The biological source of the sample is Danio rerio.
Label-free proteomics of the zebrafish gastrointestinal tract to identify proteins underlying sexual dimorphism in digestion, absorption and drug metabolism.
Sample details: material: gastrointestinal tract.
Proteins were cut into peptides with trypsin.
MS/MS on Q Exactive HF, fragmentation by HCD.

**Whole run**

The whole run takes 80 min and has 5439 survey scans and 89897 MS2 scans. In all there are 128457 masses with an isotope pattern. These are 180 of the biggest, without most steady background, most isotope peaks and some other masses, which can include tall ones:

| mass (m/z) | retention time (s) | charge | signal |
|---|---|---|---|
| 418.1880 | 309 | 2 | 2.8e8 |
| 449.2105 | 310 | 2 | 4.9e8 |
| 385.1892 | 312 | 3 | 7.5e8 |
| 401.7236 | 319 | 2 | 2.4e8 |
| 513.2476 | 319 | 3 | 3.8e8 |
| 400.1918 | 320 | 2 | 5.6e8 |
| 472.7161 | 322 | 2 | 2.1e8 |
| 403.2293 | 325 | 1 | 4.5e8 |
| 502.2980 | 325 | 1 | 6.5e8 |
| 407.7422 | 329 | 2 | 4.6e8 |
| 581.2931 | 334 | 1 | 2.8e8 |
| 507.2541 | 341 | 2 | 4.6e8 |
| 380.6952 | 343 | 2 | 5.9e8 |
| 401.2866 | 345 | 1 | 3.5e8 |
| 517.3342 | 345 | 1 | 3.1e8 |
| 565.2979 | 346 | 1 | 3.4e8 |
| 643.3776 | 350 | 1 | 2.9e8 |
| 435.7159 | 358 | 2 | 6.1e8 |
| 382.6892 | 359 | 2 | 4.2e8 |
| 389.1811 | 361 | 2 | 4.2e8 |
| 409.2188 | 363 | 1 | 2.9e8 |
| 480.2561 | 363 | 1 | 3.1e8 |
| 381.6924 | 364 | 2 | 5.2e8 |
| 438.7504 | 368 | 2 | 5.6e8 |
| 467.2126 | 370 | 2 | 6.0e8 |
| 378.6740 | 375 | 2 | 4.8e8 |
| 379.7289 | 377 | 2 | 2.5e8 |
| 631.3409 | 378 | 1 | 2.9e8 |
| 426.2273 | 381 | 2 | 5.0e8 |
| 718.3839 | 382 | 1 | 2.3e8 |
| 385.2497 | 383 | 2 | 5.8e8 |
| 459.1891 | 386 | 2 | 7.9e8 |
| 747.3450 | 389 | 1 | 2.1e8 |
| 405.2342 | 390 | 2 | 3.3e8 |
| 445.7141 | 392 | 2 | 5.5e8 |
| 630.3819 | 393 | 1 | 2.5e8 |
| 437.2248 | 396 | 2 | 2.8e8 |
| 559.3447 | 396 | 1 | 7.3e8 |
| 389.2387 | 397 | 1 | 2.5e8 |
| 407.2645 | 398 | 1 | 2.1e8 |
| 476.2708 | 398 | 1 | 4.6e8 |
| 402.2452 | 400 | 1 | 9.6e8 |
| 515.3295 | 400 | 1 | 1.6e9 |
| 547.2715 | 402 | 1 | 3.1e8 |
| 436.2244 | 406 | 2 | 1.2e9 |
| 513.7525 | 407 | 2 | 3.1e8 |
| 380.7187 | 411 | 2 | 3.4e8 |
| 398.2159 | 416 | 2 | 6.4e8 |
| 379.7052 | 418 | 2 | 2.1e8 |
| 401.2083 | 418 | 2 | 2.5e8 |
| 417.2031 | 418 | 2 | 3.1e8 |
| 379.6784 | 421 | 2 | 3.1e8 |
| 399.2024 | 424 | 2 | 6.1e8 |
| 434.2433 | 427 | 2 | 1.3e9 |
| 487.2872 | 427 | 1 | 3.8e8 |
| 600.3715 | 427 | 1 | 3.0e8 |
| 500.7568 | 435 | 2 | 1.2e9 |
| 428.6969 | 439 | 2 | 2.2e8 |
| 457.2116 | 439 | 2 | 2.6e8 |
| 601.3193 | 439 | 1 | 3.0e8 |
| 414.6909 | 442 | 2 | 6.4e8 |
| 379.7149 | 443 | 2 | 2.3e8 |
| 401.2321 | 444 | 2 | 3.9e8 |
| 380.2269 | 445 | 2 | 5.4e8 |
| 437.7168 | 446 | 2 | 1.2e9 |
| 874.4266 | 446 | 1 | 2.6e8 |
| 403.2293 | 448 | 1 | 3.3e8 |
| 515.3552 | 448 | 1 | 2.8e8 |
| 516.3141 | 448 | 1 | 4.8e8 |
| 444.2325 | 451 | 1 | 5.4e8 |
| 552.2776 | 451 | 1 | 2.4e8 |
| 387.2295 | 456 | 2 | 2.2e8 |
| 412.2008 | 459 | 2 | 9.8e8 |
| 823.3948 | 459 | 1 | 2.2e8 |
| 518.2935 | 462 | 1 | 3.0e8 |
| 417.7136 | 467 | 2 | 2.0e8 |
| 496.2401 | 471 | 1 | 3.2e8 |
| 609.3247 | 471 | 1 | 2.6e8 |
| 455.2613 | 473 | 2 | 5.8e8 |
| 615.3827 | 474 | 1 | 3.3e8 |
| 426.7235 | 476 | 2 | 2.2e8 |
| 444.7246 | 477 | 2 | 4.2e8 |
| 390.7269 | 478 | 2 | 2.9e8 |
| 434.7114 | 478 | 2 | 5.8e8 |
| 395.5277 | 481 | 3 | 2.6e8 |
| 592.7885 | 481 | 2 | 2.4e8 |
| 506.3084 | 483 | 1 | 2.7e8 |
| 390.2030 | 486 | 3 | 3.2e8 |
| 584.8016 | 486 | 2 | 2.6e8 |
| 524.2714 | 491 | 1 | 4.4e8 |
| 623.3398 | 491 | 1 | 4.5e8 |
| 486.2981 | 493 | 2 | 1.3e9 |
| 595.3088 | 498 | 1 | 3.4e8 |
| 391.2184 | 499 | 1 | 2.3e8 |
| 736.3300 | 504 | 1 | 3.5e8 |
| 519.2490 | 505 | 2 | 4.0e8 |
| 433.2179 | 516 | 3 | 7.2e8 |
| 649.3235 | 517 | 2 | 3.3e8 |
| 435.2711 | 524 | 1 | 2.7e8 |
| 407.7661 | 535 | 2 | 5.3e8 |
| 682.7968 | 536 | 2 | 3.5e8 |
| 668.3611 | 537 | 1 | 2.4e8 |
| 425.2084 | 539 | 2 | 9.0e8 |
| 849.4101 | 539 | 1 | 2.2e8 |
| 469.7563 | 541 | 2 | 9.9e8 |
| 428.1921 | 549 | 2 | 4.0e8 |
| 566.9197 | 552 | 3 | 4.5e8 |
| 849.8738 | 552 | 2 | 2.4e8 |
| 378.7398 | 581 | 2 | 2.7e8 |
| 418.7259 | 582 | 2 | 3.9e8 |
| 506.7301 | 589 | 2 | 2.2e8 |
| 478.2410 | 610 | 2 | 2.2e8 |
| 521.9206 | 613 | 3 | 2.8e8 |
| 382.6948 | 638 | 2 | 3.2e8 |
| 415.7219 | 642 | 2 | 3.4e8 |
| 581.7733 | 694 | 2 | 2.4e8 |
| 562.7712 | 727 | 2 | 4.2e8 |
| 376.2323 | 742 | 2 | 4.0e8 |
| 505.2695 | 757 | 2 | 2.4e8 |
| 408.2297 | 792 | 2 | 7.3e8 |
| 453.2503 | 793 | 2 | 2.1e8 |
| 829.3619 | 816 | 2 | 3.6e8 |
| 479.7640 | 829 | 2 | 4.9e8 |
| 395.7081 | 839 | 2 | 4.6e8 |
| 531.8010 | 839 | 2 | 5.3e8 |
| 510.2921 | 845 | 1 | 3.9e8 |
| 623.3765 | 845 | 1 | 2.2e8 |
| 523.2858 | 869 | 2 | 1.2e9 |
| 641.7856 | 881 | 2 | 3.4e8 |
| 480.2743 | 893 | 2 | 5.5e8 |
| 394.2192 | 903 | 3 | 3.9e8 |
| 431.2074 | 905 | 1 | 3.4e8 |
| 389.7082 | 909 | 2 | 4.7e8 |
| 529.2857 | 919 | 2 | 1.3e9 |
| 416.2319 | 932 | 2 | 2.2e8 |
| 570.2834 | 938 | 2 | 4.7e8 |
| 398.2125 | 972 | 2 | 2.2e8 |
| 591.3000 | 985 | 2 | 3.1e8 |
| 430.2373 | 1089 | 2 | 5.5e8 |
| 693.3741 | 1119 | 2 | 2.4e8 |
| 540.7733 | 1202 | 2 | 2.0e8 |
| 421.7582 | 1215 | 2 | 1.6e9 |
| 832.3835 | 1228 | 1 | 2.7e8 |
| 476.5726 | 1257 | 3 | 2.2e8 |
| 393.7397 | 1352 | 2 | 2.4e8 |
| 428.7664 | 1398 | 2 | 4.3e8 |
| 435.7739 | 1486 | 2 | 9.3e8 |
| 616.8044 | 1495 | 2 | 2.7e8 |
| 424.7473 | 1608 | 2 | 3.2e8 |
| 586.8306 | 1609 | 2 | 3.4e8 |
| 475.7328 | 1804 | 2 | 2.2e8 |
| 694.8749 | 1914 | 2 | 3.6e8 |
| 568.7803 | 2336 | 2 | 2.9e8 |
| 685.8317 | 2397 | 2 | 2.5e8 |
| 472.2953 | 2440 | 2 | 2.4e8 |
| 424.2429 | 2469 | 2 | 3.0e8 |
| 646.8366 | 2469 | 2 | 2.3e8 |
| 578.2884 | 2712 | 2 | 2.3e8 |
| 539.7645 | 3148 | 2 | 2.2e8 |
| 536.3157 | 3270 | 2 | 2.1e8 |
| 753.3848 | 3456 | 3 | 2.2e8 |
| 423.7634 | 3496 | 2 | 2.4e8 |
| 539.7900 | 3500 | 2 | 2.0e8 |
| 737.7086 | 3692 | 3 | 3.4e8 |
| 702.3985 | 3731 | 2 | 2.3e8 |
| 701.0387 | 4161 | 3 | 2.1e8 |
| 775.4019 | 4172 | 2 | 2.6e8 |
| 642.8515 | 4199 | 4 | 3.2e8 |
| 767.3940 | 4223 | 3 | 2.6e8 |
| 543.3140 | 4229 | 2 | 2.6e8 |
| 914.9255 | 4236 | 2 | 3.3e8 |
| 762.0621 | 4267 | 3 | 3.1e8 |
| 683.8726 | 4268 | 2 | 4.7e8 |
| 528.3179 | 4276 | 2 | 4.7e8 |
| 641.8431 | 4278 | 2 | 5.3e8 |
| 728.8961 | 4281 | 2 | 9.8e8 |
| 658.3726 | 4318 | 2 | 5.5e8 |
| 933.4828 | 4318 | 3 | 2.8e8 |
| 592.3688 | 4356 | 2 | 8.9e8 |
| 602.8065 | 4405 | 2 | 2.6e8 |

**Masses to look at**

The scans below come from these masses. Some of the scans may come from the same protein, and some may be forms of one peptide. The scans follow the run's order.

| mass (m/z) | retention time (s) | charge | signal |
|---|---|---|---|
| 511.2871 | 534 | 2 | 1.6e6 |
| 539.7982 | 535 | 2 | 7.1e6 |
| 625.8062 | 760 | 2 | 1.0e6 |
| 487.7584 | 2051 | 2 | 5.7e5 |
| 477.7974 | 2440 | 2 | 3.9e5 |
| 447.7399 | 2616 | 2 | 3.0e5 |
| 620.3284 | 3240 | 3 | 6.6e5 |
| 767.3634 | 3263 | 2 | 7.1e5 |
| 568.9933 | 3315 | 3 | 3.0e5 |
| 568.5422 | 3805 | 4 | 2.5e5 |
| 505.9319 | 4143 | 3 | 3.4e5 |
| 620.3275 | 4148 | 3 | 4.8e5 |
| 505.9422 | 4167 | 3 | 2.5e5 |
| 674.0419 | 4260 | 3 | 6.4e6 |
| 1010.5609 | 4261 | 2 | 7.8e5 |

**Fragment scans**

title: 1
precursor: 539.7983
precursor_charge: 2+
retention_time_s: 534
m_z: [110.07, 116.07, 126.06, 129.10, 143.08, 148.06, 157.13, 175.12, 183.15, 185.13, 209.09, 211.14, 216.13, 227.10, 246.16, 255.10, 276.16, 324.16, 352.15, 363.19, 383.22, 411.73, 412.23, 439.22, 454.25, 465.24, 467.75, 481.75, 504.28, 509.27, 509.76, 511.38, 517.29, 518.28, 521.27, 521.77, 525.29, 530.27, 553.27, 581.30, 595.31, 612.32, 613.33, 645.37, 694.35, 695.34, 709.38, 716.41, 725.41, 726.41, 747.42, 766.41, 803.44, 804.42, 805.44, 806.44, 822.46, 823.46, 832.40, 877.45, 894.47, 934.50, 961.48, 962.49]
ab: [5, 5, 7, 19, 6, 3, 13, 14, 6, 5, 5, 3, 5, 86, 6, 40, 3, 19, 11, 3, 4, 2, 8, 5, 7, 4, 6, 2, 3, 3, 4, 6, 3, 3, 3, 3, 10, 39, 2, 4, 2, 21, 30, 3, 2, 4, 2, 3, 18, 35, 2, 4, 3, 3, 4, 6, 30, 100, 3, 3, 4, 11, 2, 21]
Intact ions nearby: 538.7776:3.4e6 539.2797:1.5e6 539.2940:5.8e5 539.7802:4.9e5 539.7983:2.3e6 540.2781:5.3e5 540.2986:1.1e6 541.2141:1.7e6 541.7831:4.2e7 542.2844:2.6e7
Matched peaks: y1 +E = 148.06 | y2 +K = 276.16 | y3 +S = 363.19 | y5 +FA = 581.30 | y6 +K[+57.0215] = 766.41 | y7 +Q = 894.47 | y8²⁺ +L = 504.28 | b2 +AL = 185.13 | b5 +QK[+57.0215]F = 645.37 | b6 +A = 716.41 | b7 +S = 803.44 | y7-NH3 = 877.45 | y7-NH3²⁺ = 439.22 | a2 = 157.13
Peptide matches:
1) ALQK[+57.0215]FASKE (confidence 40%)
2) anything else (confidence 60%)

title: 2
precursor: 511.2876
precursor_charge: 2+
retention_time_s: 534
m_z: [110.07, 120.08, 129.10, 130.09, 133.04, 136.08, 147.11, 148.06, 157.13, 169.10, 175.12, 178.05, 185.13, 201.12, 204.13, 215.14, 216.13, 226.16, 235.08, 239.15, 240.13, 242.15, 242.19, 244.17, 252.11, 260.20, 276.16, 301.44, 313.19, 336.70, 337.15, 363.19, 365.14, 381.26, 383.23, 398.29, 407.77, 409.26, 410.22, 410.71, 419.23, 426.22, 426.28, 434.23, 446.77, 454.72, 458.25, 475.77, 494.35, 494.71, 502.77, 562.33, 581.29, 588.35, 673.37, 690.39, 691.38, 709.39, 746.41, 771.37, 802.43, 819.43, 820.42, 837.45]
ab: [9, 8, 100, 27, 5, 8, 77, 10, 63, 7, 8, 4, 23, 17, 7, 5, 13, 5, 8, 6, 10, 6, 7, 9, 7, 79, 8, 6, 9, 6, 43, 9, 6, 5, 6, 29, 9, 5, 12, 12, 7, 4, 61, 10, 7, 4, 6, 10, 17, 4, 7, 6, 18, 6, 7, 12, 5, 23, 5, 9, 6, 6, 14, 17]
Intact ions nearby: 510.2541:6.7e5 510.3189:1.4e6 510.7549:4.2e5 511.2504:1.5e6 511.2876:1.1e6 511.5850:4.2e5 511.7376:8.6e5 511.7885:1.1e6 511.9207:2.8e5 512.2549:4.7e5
Matched peaks: y1 +E = 148.06 | y2 +K = 276.16 | y3 +S = 363.19 | y4 +A = 434.23 | y5 +F = 581.29 | y6 +K = 709.39 | y7 +Q = 837.45 | y7²⁺ = 419.23 | y8²⁺ +L = 475.77 | b2 +AL = 185.13 | b3 +Q = 313.19 | b5 +KF = 588.35 | b7 +AS = 746.41 | y6-H2O = 691.38 | y7-H2O = 819.43 | y7-NH3 = 820.42 | y7-H2O²⁺ = 410.22 | y7-NH3²⁺ = 410.71 | a2 = 157.13 | prec-NH3²⁺ = 502.77 | Imm-F = 120.08
Peptide matches:
1) ALQKFASKE (confidence 99%)

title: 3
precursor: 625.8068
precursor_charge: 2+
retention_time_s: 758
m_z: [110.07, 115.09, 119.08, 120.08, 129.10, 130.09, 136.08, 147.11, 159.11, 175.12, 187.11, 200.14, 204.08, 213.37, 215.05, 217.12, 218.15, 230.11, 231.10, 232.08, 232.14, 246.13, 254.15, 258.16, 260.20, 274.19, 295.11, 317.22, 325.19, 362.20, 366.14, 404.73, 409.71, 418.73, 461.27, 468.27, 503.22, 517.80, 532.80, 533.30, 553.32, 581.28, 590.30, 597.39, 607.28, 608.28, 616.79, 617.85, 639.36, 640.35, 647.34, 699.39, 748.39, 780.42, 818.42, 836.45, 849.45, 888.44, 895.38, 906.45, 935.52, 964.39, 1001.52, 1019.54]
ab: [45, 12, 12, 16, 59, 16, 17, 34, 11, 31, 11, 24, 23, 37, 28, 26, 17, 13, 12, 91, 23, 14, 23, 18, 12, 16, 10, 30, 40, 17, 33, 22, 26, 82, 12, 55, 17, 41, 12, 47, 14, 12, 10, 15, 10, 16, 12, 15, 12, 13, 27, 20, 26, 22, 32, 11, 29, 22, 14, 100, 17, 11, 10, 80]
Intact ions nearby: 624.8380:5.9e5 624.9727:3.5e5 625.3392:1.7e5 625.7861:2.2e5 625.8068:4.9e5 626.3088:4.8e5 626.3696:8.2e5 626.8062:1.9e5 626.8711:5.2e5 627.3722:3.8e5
Matched peaks: y1 +K = 147.11 | y2 +A = 218.15 | y4 +SG = 362.20 | y5 +V = 461.27 | y7 +GE = 647.34 | y8 +T = 748.39 | y10 +GT = 906.45 | y11 +L = 1019.54 | b2 +AC[+57.0215] = 232.08 | y1-H2O = 129.10 | y1-NH3 = 130.09 | y2-H2O = 200.14 | y10-H2O = 888.44 | a2 = 204.08
Peptide matches:
1) AC[+57.0215]LGTTGEVSGAK (confidence 99%)

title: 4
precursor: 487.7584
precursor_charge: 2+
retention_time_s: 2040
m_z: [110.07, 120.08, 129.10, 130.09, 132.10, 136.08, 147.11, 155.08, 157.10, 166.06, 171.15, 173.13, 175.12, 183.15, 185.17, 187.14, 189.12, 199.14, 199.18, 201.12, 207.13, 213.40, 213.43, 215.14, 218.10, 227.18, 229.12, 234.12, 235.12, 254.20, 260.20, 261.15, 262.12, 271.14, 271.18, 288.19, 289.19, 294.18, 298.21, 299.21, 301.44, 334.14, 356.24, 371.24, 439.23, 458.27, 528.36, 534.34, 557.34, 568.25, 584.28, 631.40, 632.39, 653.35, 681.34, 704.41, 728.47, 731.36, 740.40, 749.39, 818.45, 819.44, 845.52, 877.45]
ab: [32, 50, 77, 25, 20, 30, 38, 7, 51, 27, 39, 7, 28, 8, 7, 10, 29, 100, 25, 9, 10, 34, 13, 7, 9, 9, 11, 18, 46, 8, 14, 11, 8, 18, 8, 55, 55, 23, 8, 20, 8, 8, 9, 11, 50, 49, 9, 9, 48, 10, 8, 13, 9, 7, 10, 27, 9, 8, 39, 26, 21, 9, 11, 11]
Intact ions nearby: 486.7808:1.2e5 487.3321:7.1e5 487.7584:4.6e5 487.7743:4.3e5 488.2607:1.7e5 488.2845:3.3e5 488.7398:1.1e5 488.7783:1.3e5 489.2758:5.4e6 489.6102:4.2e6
Matched peaks: y1 +K = 147.11 | y2 +F = 294.18 | y6 = 740.40 | y7 +H = 877.45 | y7²⁺ = 439.23 | b2 +PH = 235.12 | b5 +FEG = 568.25 | b6 +I = 681.34 | y1-H2O = 129.10 | y1-NH3 = 130.09 | a2 = 207.13 | int(FEG) = 334.14 | Imm-H = 110.07 | Imm-F = 120.08
Peptide matches:
1) PHFEGIFK (confidence 95%)

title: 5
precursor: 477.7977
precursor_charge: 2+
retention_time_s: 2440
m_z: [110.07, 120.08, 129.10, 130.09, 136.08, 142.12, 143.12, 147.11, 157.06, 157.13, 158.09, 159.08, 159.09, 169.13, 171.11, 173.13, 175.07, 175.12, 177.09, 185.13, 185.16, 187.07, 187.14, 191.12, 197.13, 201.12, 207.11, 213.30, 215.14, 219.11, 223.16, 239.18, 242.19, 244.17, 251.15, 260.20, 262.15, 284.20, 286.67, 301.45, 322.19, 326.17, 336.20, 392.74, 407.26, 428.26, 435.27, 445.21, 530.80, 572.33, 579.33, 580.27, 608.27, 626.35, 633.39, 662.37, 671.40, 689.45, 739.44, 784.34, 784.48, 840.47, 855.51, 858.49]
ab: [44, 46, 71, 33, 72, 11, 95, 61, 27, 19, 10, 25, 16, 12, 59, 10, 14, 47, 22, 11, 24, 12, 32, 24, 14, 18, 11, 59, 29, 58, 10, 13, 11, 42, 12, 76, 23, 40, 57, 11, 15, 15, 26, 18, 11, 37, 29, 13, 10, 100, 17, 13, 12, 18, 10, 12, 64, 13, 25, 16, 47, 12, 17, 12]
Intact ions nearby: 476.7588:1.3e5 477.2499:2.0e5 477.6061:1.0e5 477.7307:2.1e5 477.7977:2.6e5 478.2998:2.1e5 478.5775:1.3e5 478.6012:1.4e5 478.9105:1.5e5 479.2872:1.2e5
Matched peaks: y1 +R = 175.12 | y2 +F = 322.19 | y3 +I = 435.27 | y4 +H = 572.33 | y4²⁺ = 286.67 | y5 +V = 671.40 | y5²⁺ = 336.20 | y6 +L = 784.48 | y6²⁺ = 392.74 | y7 +A = 855.51 | y7²⁺ = 428.26 | b2 +VA = 171.11 | b3 +L = 284.20 | y1-NH3 = 158.09 | a2 = 143.12 | int(AL-CO) = 157.13 | int(AL) = 185.13 | int(HI-CO) = 223.16 | int(HI) = 251.15 | Imm-H = 110.07 | Imm-F = 120.08
Peptide matches:
1) VALVHIFR (confidence 99%)

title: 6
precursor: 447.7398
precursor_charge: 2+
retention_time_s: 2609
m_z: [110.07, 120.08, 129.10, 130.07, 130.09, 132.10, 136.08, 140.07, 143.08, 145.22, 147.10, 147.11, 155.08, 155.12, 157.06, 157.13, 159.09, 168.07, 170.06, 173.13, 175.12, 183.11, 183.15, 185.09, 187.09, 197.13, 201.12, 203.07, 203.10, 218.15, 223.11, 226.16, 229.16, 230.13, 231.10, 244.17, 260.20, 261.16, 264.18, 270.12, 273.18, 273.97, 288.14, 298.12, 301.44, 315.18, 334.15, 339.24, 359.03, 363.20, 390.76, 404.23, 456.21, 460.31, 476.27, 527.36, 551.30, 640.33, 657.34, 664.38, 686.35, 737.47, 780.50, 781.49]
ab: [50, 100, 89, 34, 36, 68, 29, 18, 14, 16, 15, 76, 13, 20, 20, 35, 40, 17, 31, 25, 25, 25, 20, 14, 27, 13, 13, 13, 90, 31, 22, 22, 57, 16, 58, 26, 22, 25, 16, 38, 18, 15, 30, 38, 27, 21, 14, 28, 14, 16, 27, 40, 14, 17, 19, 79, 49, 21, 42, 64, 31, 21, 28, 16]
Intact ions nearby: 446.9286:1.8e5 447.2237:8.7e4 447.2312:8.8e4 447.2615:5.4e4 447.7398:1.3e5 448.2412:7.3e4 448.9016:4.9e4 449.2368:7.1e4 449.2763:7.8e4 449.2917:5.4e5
Matched peaks: y1 +K = 147.11 | y2 +A = 218.15 | y3 +W = 404.23 | y4 +F = 551.30 | y5 +I = 664.38 | b2 +TE = 231.10 | y1-H2O = 129.10 | y1-NH3 = 130.09 | y2-NH3 = 201.12 | a2 = 203.10 | Imm-F = 120.08 | Imm-W = 159.09
Peptide matches:
1) TEIFWAK (confidence 98%)

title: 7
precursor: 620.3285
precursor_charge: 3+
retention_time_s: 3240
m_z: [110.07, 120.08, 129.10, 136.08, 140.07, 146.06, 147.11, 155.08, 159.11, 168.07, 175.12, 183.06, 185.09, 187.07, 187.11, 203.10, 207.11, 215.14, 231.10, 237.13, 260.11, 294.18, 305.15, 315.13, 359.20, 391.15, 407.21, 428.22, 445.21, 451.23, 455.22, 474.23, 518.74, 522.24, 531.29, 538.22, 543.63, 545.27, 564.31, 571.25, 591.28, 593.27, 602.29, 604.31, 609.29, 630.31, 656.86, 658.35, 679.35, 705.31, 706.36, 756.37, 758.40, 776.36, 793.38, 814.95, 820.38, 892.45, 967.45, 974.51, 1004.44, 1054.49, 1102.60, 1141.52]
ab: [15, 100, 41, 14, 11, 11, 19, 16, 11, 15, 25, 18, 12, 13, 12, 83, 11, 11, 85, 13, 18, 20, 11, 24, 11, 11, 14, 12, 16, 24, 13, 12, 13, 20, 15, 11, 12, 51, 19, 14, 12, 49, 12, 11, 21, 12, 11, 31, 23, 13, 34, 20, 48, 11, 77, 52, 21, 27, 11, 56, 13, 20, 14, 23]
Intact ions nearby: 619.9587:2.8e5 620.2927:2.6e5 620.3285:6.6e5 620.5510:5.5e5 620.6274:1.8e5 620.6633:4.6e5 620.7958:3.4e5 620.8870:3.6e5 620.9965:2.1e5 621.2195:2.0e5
Matched peaks: y1 +K = 147.11 | y2 +F = 294.18 | y8 = 974.51 | y13²⁺ = 758.40 | y14²⁺ +L = 814.95 | y14³⁺ = 543.63 | b2 +TE = 231.10 | y1-H2O = 129.10 | y11-NH3²⁺ = 656.86 | a2 = 203.10 | int(GEQ) = 315.13 | int(LGEQ) = 428.22 | Imm-H = 110.07 | Imm-F = 120.08
Peptide matches:
1) TELGEQVKPHFEGIFK (confidence 90%)

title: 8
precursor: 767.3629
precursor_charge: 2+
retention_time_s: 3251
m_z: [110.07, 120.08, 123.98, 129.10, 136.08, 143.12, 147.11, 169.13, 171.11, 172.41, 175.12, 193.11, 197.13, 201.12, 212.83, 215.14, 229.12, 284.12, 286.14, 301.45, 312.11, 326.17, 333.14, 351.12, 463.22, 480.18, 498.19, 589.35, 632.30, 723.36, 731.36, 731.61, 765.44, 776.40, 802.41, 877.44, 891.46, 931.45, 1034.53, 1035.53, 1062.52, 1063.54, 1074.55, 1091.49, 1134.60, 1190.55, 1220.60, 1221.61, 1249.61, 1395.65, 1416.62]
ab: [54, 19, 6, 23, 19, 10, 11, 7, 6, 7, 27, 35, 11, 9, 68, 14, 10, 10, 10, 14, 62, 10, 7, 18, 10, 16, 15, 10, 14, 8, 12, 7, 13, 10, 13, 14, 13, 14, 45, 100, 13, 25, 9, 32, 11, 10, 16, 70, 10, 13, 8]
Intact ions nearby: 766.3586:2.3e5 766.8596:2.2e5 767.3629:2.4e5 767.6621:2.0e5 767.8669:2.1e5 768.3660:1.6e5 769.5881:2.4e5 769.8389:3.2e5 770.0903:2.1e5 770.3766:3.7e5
Matched peaks: y1 +R = 175.12 | y6 = 632.30 | y7 +V = 731.36 | y8 +A = 802.41 | y9 +E = 931.45 | y10 +C[+57.0215] = 1091.49 | y11 +V = 1190.55 | b2 +IT = 215.14 | b2-H2O = 197.13 | b3-H2O = 326.17
Peptide matches:
1) ITEVC[+57.0215]EAVAEAEGR (confidence 99%)

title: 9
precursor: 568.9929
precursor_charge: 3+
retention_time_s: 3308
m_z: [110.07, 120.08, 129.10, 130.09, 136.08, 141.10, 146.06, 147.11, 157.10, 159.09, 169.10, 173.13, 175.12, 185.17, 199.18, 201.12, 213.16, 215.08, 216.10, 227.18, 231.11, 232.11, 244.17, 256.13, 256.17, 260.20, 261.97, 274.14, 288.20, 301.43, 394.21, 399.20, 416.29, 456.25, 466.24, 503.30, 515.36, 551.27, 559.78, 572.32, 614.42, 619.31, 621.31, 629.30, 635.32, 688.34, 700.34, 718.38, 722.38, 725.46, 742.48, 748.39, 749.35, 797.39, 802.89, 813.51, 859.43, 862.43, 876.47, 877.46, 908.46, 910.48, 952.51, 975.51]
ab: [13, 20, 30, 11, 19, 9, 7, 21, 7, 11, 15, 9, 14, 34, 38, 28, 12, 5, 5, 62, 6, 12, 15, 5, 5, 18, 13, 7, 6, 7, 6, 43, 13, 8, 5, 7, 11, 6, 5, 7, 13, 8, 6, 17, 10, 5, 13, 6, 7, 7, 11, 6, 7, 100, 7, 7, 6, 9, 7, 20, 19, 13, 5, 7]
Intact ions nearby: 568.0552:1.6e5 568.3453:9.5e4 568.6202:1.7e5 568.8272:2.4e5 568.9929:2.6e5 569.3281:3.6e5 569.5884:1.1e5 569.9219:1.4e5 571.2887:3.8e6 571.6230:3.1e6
Matched peaks: y1 +K = 147.11 | y2 +L = 260.20 | y4 +GV = 416.29 | y5 +V = 515.36 | y6 +V = 614.42 | y7 +Q = 742.48 | y8 +A = 813.51 | b4 = 503.30 | b6 +SQ = 718.38 | y1-H2O = 129.10 | y1-NH3 = 130.09 | y7-NH3 = 725.46 | b5-H2O = 572.32 | b7-H2O²⁺ = 394.21 | Imm-F = 120.08
Peptide matches:
1) KFNISQSSAQVVGVLK (confidence 99%)

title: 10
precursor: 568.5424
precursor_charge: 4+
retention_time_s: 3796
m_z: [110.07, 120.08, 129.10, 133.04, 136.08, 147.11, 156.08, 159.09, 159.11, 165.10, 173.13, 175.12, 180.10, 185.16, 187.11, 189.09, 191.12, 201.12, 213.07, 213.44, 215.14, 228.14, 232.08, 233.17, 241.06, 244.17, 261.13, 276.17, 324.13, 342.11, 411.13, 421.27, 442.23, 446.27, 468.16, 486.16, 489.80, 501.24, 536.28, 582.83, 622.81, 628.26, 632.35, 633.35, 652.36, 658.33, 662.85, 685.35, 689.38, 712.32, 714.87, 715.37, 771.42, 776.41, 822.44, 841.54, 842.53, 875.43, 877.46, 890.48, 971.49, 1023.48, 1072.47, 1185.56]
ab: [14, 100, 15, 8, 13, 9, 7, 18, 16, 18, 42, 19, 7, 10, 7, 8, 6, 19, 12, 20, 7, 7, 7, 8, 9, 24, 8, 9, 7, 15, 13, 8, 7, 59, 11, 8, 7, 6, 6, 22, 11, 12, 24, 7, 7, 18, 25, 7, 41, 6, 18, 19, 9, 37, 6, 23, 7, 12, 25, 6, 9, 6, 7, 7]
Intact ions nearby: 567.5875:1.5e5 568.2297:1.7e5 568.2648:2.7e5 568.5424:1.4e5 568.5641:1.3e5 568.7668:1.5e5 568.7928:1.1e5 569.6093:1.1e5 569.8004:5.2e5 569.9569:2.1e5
Matched peaks: y1 +K = 147.11 | y2 +P = 244.17 | y3²⁺ +E = 187.11 | y8 = 971.49 | y10²⁺ +C[+57.0215]I = 622.81 | y11²⁺ +A = 658.33 | y12²⁺ +I = 714.87 | y13²⁺ +I = 771.42 | b2 +TV = 201.12 | b5 +DGQ = 501.24 | y1-H2O = 129.10 | y15-NH3²⁺ = 877.46 | b7-H2O = 712.32 | a2 = 173.13 | int(EGH) = 324.13 | Imm-H = 110.07 | Imm-F = 120.08 | Imm-C(cam) = 133.04 | y12²⁺ isotope = 715.37
Peptide matches:
1) TVDGQQTIIAC[+57.0215]IEGHKFEPK (confidence 99%)

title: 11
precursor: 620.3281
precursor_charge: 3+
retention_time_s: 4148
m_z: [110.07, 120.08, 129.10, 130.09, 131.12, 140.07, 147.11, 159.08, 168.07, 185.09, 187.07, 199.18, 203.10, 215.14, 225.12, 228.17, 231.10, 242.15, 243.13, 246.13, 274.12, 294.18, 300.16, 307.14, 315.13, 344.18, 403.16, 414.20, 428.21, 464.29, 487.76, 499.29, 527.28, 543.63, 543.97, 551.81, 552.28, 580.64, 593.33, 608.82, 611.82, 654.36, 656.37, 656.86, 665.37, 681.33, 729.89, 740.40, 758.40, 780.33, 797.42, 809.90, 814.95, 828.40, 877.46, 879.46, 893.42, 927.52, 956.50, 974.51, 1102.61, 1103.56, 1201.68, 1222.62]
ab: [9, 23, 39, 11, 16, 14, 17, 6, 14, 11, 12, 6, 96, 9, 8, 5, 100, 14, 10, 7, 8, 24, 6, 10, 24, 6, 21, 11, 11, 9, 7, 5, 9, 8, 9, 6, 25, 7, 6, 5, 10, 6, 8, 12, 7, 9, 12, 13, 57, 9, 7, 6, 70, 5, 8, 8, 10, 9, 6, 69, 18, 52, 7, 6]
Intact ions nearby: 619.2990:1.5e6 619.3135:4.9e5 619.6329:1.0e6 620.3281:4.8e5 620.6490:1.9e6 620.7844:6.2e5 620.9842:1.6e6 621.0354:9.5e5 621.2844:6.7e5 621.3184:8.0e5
The same precursor as scan 7, but 15 min later. Recurring here: that scan's b2, y1, y2, y8, y13²⁺, y14²⁺ and y14³⁺.
Matched peaks: y1 +K = 147.11 | y2 +F = 294.18 | y4 +GI = 464.29 | y5 +E = 593.33 | y6 +F = 740.40 | y7 +H = 877.46 | y8 +P = 974.51 | y8²⁺ = 487.76 | y9 +K = 1102.61 | y9²⁺ = 551.81 | y10 +V = 1201.68 | y11²⁺ +Q = 665.37 | y12²⁺ +E = 729.89 | y13²⁺ +G = 758.40 | y14²⁺ +L = 814.95 | y14³⁺ = 543.63 | y15²⁺ +E = 879.46 | b2 +TE = 231.10 | b3 +L = 344.18 | y1-H2O = 129.10 | y1-NH3 = 130.09 | y8-H2O = 956.50 | y11-H2O²⁺ = 656.37 | y11-NH3²⁺ = 656.86 | a2 = 203.10 | int(GE-CO) = 159.08 | int(GE) = 187.07 | int(EL-CO) = 215.14 | int(EL-H2O) = 225.12 | int(VK) = 228.17 | int(EL) = 243.13 | int(ELG) = 300.16 | int(GEQ) = 315.13 | int(GEQV) = 414.20 | int(LGEQ) = 428.21 | int(PHFEGI) = 681.33 | Imm-H = 110.07 | Imm-F = 120.08 | y14³⁺ isotope = 543.97
Peptide matches:
1) TELGEQVKPHFEGIFK (confidence 99%)

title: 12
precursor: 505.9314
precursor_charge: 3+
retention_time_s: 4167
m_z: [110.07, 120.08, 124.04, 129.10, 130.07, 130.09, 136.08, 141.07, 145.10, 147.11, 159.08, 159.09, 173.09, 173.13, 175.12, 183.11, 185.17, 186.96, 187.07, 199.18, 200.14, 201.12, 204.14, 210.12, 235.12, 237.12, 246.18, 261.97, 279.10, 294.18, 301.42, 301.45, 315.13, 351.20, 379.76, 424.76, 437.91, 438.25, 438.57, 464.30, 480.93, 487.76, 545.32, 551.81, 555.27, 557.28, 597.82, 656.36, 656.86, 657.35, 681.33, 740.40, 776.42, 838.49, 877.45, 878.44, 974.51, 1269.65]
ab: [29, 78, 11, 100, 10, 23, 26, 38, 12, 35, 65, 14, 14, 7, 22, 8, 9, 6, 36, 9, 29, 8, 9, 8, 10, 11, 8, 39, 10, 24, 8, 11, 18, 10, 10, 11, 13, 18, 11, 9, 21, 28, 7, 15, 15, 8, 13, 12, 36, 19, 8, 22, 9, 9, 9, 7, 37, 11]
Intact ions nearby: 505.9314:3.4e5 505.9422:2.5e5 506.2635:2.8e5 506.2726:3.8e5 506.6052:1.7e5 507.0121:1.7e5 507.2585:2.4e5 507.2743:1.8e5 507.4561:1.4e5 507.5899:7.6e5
Relative to scan 11, this peptide measures about 343.19 Da lighter. Recurring here: that scan's y1, y2, y4, y6, y7, y8, y8²⁺ and y9²⁺.
Matched peaks: y1 +K = 147.11 | y2 +F = 294.18 | y3²⁺ +I = 204.14 | y4 +G = 464.30 | y6 +FE = 740.40 | y7 +H = 877.45 | y8 +P = 974.51 | y8²⁺ = 487.76 | y9²⁺ +K = 551.81 | b2 +GE = 187.07 | b3 +Q = 315.13 | b10²⁺ = 555.27 | y1-H2O = 129.10 | y1-NH3 = 130.09 | y11-H2O²⁺ = 656.36 | y11-NH3²⁺ = 656.86 | a2 = 159.08 | int(PH) = 235.12 | Imm-H = 110.07 | Imm-F = 120.08
Peptide matches:
1) GEQVKPHFEGIFK (confidence 90%)

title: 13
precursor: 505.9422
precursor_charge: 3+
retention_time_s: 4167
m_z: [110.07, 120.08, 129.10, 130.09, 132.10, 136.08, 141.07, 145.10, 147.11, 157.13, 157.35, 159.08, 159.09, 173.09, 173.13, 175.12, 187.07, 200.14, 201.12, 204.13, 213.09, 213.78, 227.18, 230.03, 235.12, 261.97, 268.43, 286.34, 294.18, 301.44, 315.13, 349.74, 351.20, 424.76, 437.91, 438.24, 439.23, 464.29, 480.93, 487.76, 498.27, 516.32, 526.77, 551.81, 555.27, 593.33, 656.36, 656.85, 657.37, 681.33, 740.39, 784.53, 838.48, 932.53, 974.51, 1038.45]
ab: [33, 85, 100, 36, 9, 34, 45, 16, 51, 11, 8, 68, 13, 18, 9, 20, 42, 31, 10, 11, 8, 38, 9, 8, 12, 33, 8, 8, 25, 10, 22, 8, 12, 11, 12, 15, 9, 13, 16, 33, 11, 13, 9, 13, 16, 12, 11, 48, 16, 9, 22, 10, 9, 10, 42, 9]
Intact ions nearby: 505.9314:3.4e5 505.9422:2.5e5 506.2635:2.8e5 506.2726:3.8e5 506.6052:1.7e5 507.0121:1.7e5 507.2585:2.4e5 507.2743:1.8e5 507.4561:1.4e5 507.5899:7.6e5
The same precursor as scan 12 and at about the same time. Shared peaks include scan 12's y1, y2, y3²⁺, y4, y6, y8, y8²⁺ and y9²⁺.
Matched peaks: y1 +K = 147.11 | y2 +F = 294.18 | y3²⁺ +I = 204.13 | y4 +G = 464.29 | y5 +E = 593.33 | y6 +F = 740.39 | y7²⁺ +H = 439.23 | y8 +P = 974.51 | y8²⁺ = 487.76 | y9²⁺ +K = 551.81 | b2 +GE = 187.07 | b3 +Q = 315.13 | b10²⁺ = 555.27 | y1-H2O = 129.10 | y1-NH3 = 130.09 | y11-H2O²⁺ = 656.36 | y11-NH3²⁺ = 656.85 | a2 = 159.08 | int(PH) = 235.12 | int(PHFEGI) = 681.33 | Imm-H = 110.07 | Imm-F = 120.08
Peptide matches:
1) GEQVKPHFEGIFK (confidence 90%)

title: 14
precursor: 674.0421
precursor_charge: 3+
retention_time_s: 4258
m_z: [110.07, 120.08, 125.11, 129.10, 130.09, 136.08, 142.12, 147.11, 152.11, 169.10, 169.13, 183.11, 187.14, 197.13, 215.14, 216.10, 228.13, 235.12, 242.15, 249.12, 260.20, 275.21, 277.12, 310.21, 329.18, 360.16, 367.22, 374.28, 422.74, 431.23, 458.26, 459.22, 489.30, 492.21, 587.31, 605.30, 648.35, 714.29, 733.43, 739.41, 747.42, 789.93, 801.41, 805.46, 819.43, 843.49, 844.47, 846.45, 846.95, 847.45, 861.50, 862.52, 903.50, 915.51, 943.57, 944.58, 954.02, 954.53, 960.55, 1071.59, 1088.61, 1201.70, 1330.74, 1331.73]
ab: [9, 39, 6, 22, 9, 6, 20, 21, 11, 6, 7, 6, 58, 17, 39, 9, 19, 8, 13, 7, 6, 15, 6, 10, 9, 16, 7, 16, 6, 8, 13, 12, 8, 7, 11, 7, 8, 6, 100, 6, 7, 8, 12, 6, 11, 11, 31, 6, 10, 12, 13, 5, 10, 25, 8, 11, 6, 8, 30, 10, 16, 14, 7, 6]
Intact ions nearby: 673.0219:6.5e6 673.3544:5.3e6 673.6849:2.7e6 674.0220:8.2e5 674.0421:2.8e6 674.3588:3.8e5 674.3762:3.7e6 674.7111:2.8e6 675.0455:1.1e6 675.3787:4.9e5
Matched peaks: y1 +K = 147.11 | y2 +K = 275.21 | y3 +V = 374.28 | y4 +D = 489.30 | y6 +PF = 733.43 | y6²⁺ = 367.22 | y8 +VQ = 960.55 | y9 +Q = 1088.61 | y10 +L = 1201.70 | y11 +E = 1330.74 | y12²⁺ +F = 739.41 | y13²⁺ +T = 789.93 | y14²⁺ +N = 846.95 | y15²⁺ +L = 903.50 | y16²⁺ +T = 954.02 | b2 +LT = 215.14 | b7 = 819.43 | y1-H2O = 129.10 | y1-NH3 = 130.09 | y7-NH3 = 844.47 | y7-NH3²⁺ = 422.74 | y9-NH3 = 1071.59 | b2-H2O = 197.13 | b3-H2O = 310.21 | b7-H2O = 801.41 | a2 = 187.14 | int(NT) = 216.10 | int(LN) = 228.13 | int(LQ) = 242.15 | int(TF) = 249.12 | int(FE) = 277.12 | int(TLN) = 329.18 | int(PFD) = 360.16 | int(PFDV) = 459.22 | Imm-F = 120.08 | y14²⁺ isotope = 847.45 | y16²⁺ isotope = 954.53
Peptide matches:
1) LTLNTFELQVQPFDVKK (confidence 99%)

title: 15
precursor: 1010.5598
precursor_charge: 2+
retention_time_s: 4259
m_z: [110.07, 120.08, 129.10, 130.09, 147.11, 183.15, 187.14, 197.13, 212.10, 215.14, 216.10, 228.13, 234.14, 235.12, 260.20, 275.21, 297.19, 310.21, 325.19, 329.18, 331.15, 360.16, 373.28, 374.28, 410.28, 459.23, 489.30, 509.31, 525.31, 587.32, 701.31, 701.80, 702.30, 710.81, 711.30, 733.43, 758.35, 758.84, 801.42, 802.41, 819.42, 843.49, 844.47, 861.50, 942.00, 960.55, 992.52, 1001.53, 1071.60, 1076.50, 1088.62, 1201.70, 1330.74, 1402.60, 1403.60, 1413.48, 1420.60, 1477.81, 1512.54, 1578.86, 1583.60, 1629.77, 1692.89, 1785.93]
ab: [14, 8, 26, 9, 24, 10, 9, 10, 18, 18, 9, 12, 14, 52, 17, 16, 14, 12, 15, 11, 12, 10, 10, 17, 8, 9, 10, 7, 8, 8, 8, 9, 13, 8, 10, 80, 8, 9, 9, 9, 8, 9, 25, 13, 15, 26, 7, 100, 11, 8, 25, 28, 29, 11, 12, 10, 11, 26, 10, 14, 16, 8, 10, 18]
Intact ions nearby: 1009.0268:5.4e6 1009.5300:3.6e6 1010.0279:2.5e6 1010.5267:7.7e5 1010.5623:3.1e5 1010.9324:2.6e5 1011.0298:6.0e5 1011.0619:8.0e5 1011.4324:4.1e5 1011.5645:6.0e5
The same neutral mass as scan 14, in a different charge state and at about the same time. Recurring here: that scan's y2, y3, y4, y6, y8, y9, y10 and y11.
Matched peaks: y1 +K = 147.11 | y2 +K = 275.21 | y3 +V = 374.28 | y4 +D = 489.30 | y6 +PF = 733.43 | y7 +Q = 861.50 | y8 +V = 960.55 | y9 +Q = 1088.62 | y10 +L = 1201.70 | y11 +E = 1330.74 | y12 +F = 1477.81 | y13 +T = 1578.86 | y14 +N = 1692.89 | b2 +LT = 215.14 | b7 = 819.42 | y1-H2O = 129.10 | y1-NH3 = 130.09 | y7-NH3 = 844.47 | b2-H2O = 197.13 | b3-H2O = 310.21 | b5-H2O = 525.31 | b7-H2O = 801.42 | b7-NH3 = 802.41 | a2 = 187.14 | int(NT) = 216.10 | int(LN) = 228.13 | int(VQP) = 325.19 | int(TLN) = 329.18 | int(PFD) = 360.16 | int(PFDV) = 459.23 | Imm-F = 120.08
Peptide matches:
1) LTLNTFELQVQPFDVKK (confidence 99%)

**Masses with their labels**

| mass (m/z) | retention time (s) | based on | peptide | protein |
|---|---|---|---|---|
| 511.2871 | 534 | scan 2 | ALQKFASKE | apoa1b |
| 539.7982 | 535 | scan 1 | ALQK[+57.0215]FASKE (only a guess) | apoa1b, if the peptide is right |
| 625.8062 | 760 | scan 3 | AC[+57.0215]LGTTGEVSGAK | vwa11 |
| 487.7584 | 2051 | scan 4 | PHFEGIFK | apoa1b |
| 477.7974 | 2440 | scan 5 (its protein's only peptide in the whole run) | VALVHIFR | tbxas1 (rests on one peptide) |
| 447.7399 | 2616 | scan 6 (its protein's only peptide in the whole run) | TEIFWAK | Prothrombin (E7FAN5) (rests on one peptide) |
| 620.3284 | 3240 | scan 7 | TELGEQVKPHFEGIFK | apoa1b |
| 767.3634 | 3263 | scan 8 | ITEVC[+57.0215]EAVAEAEGR | vwa11 |
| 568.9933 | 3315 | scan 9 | KFNISQSSAQVVGVLK | capza1b |
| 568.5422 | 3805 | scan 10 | TVDGQQTIIAC[+57.0215]IEGHKFEPK | capza1b |
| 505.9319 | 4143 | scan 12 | GEQVKPHFEGIFK | apoa1b |
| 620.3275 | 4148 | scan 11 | TELGEQVKPHFEGIFK | apoa1b |
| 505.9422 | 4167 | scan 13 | GEQVKPHFEGIFK | apoa1b |
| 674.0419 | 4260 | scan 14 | LTLNTFELQVQPFDVKK | lamp2 |
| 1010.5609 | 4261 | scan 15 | LTLNTFELQVQPFDVKK | lamp2 |

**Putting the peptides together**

- Scans 2, 4, 7, 11, 12 and 13: 4 peptides of Apolipoprotein A-Ib (apoa1b, A0A0R4IKF0). These scans cover residues 233-257 of its 257 residues. Scan 1 may belong here too.
- Scans 3 and 8: 2 peptides of von Willebrand factor A domain-containing protein 7 (vwa11, A0AC58JT78). These scans cover residues 43-56 and 71-83 of its 918 residues.
- Scans 9 and 10: 2 peptides of F-actin-capping protein subunit alpha (capza1b, Q6ZM50). These scans cover residues 147-166 and 178-193 of its 286 residues.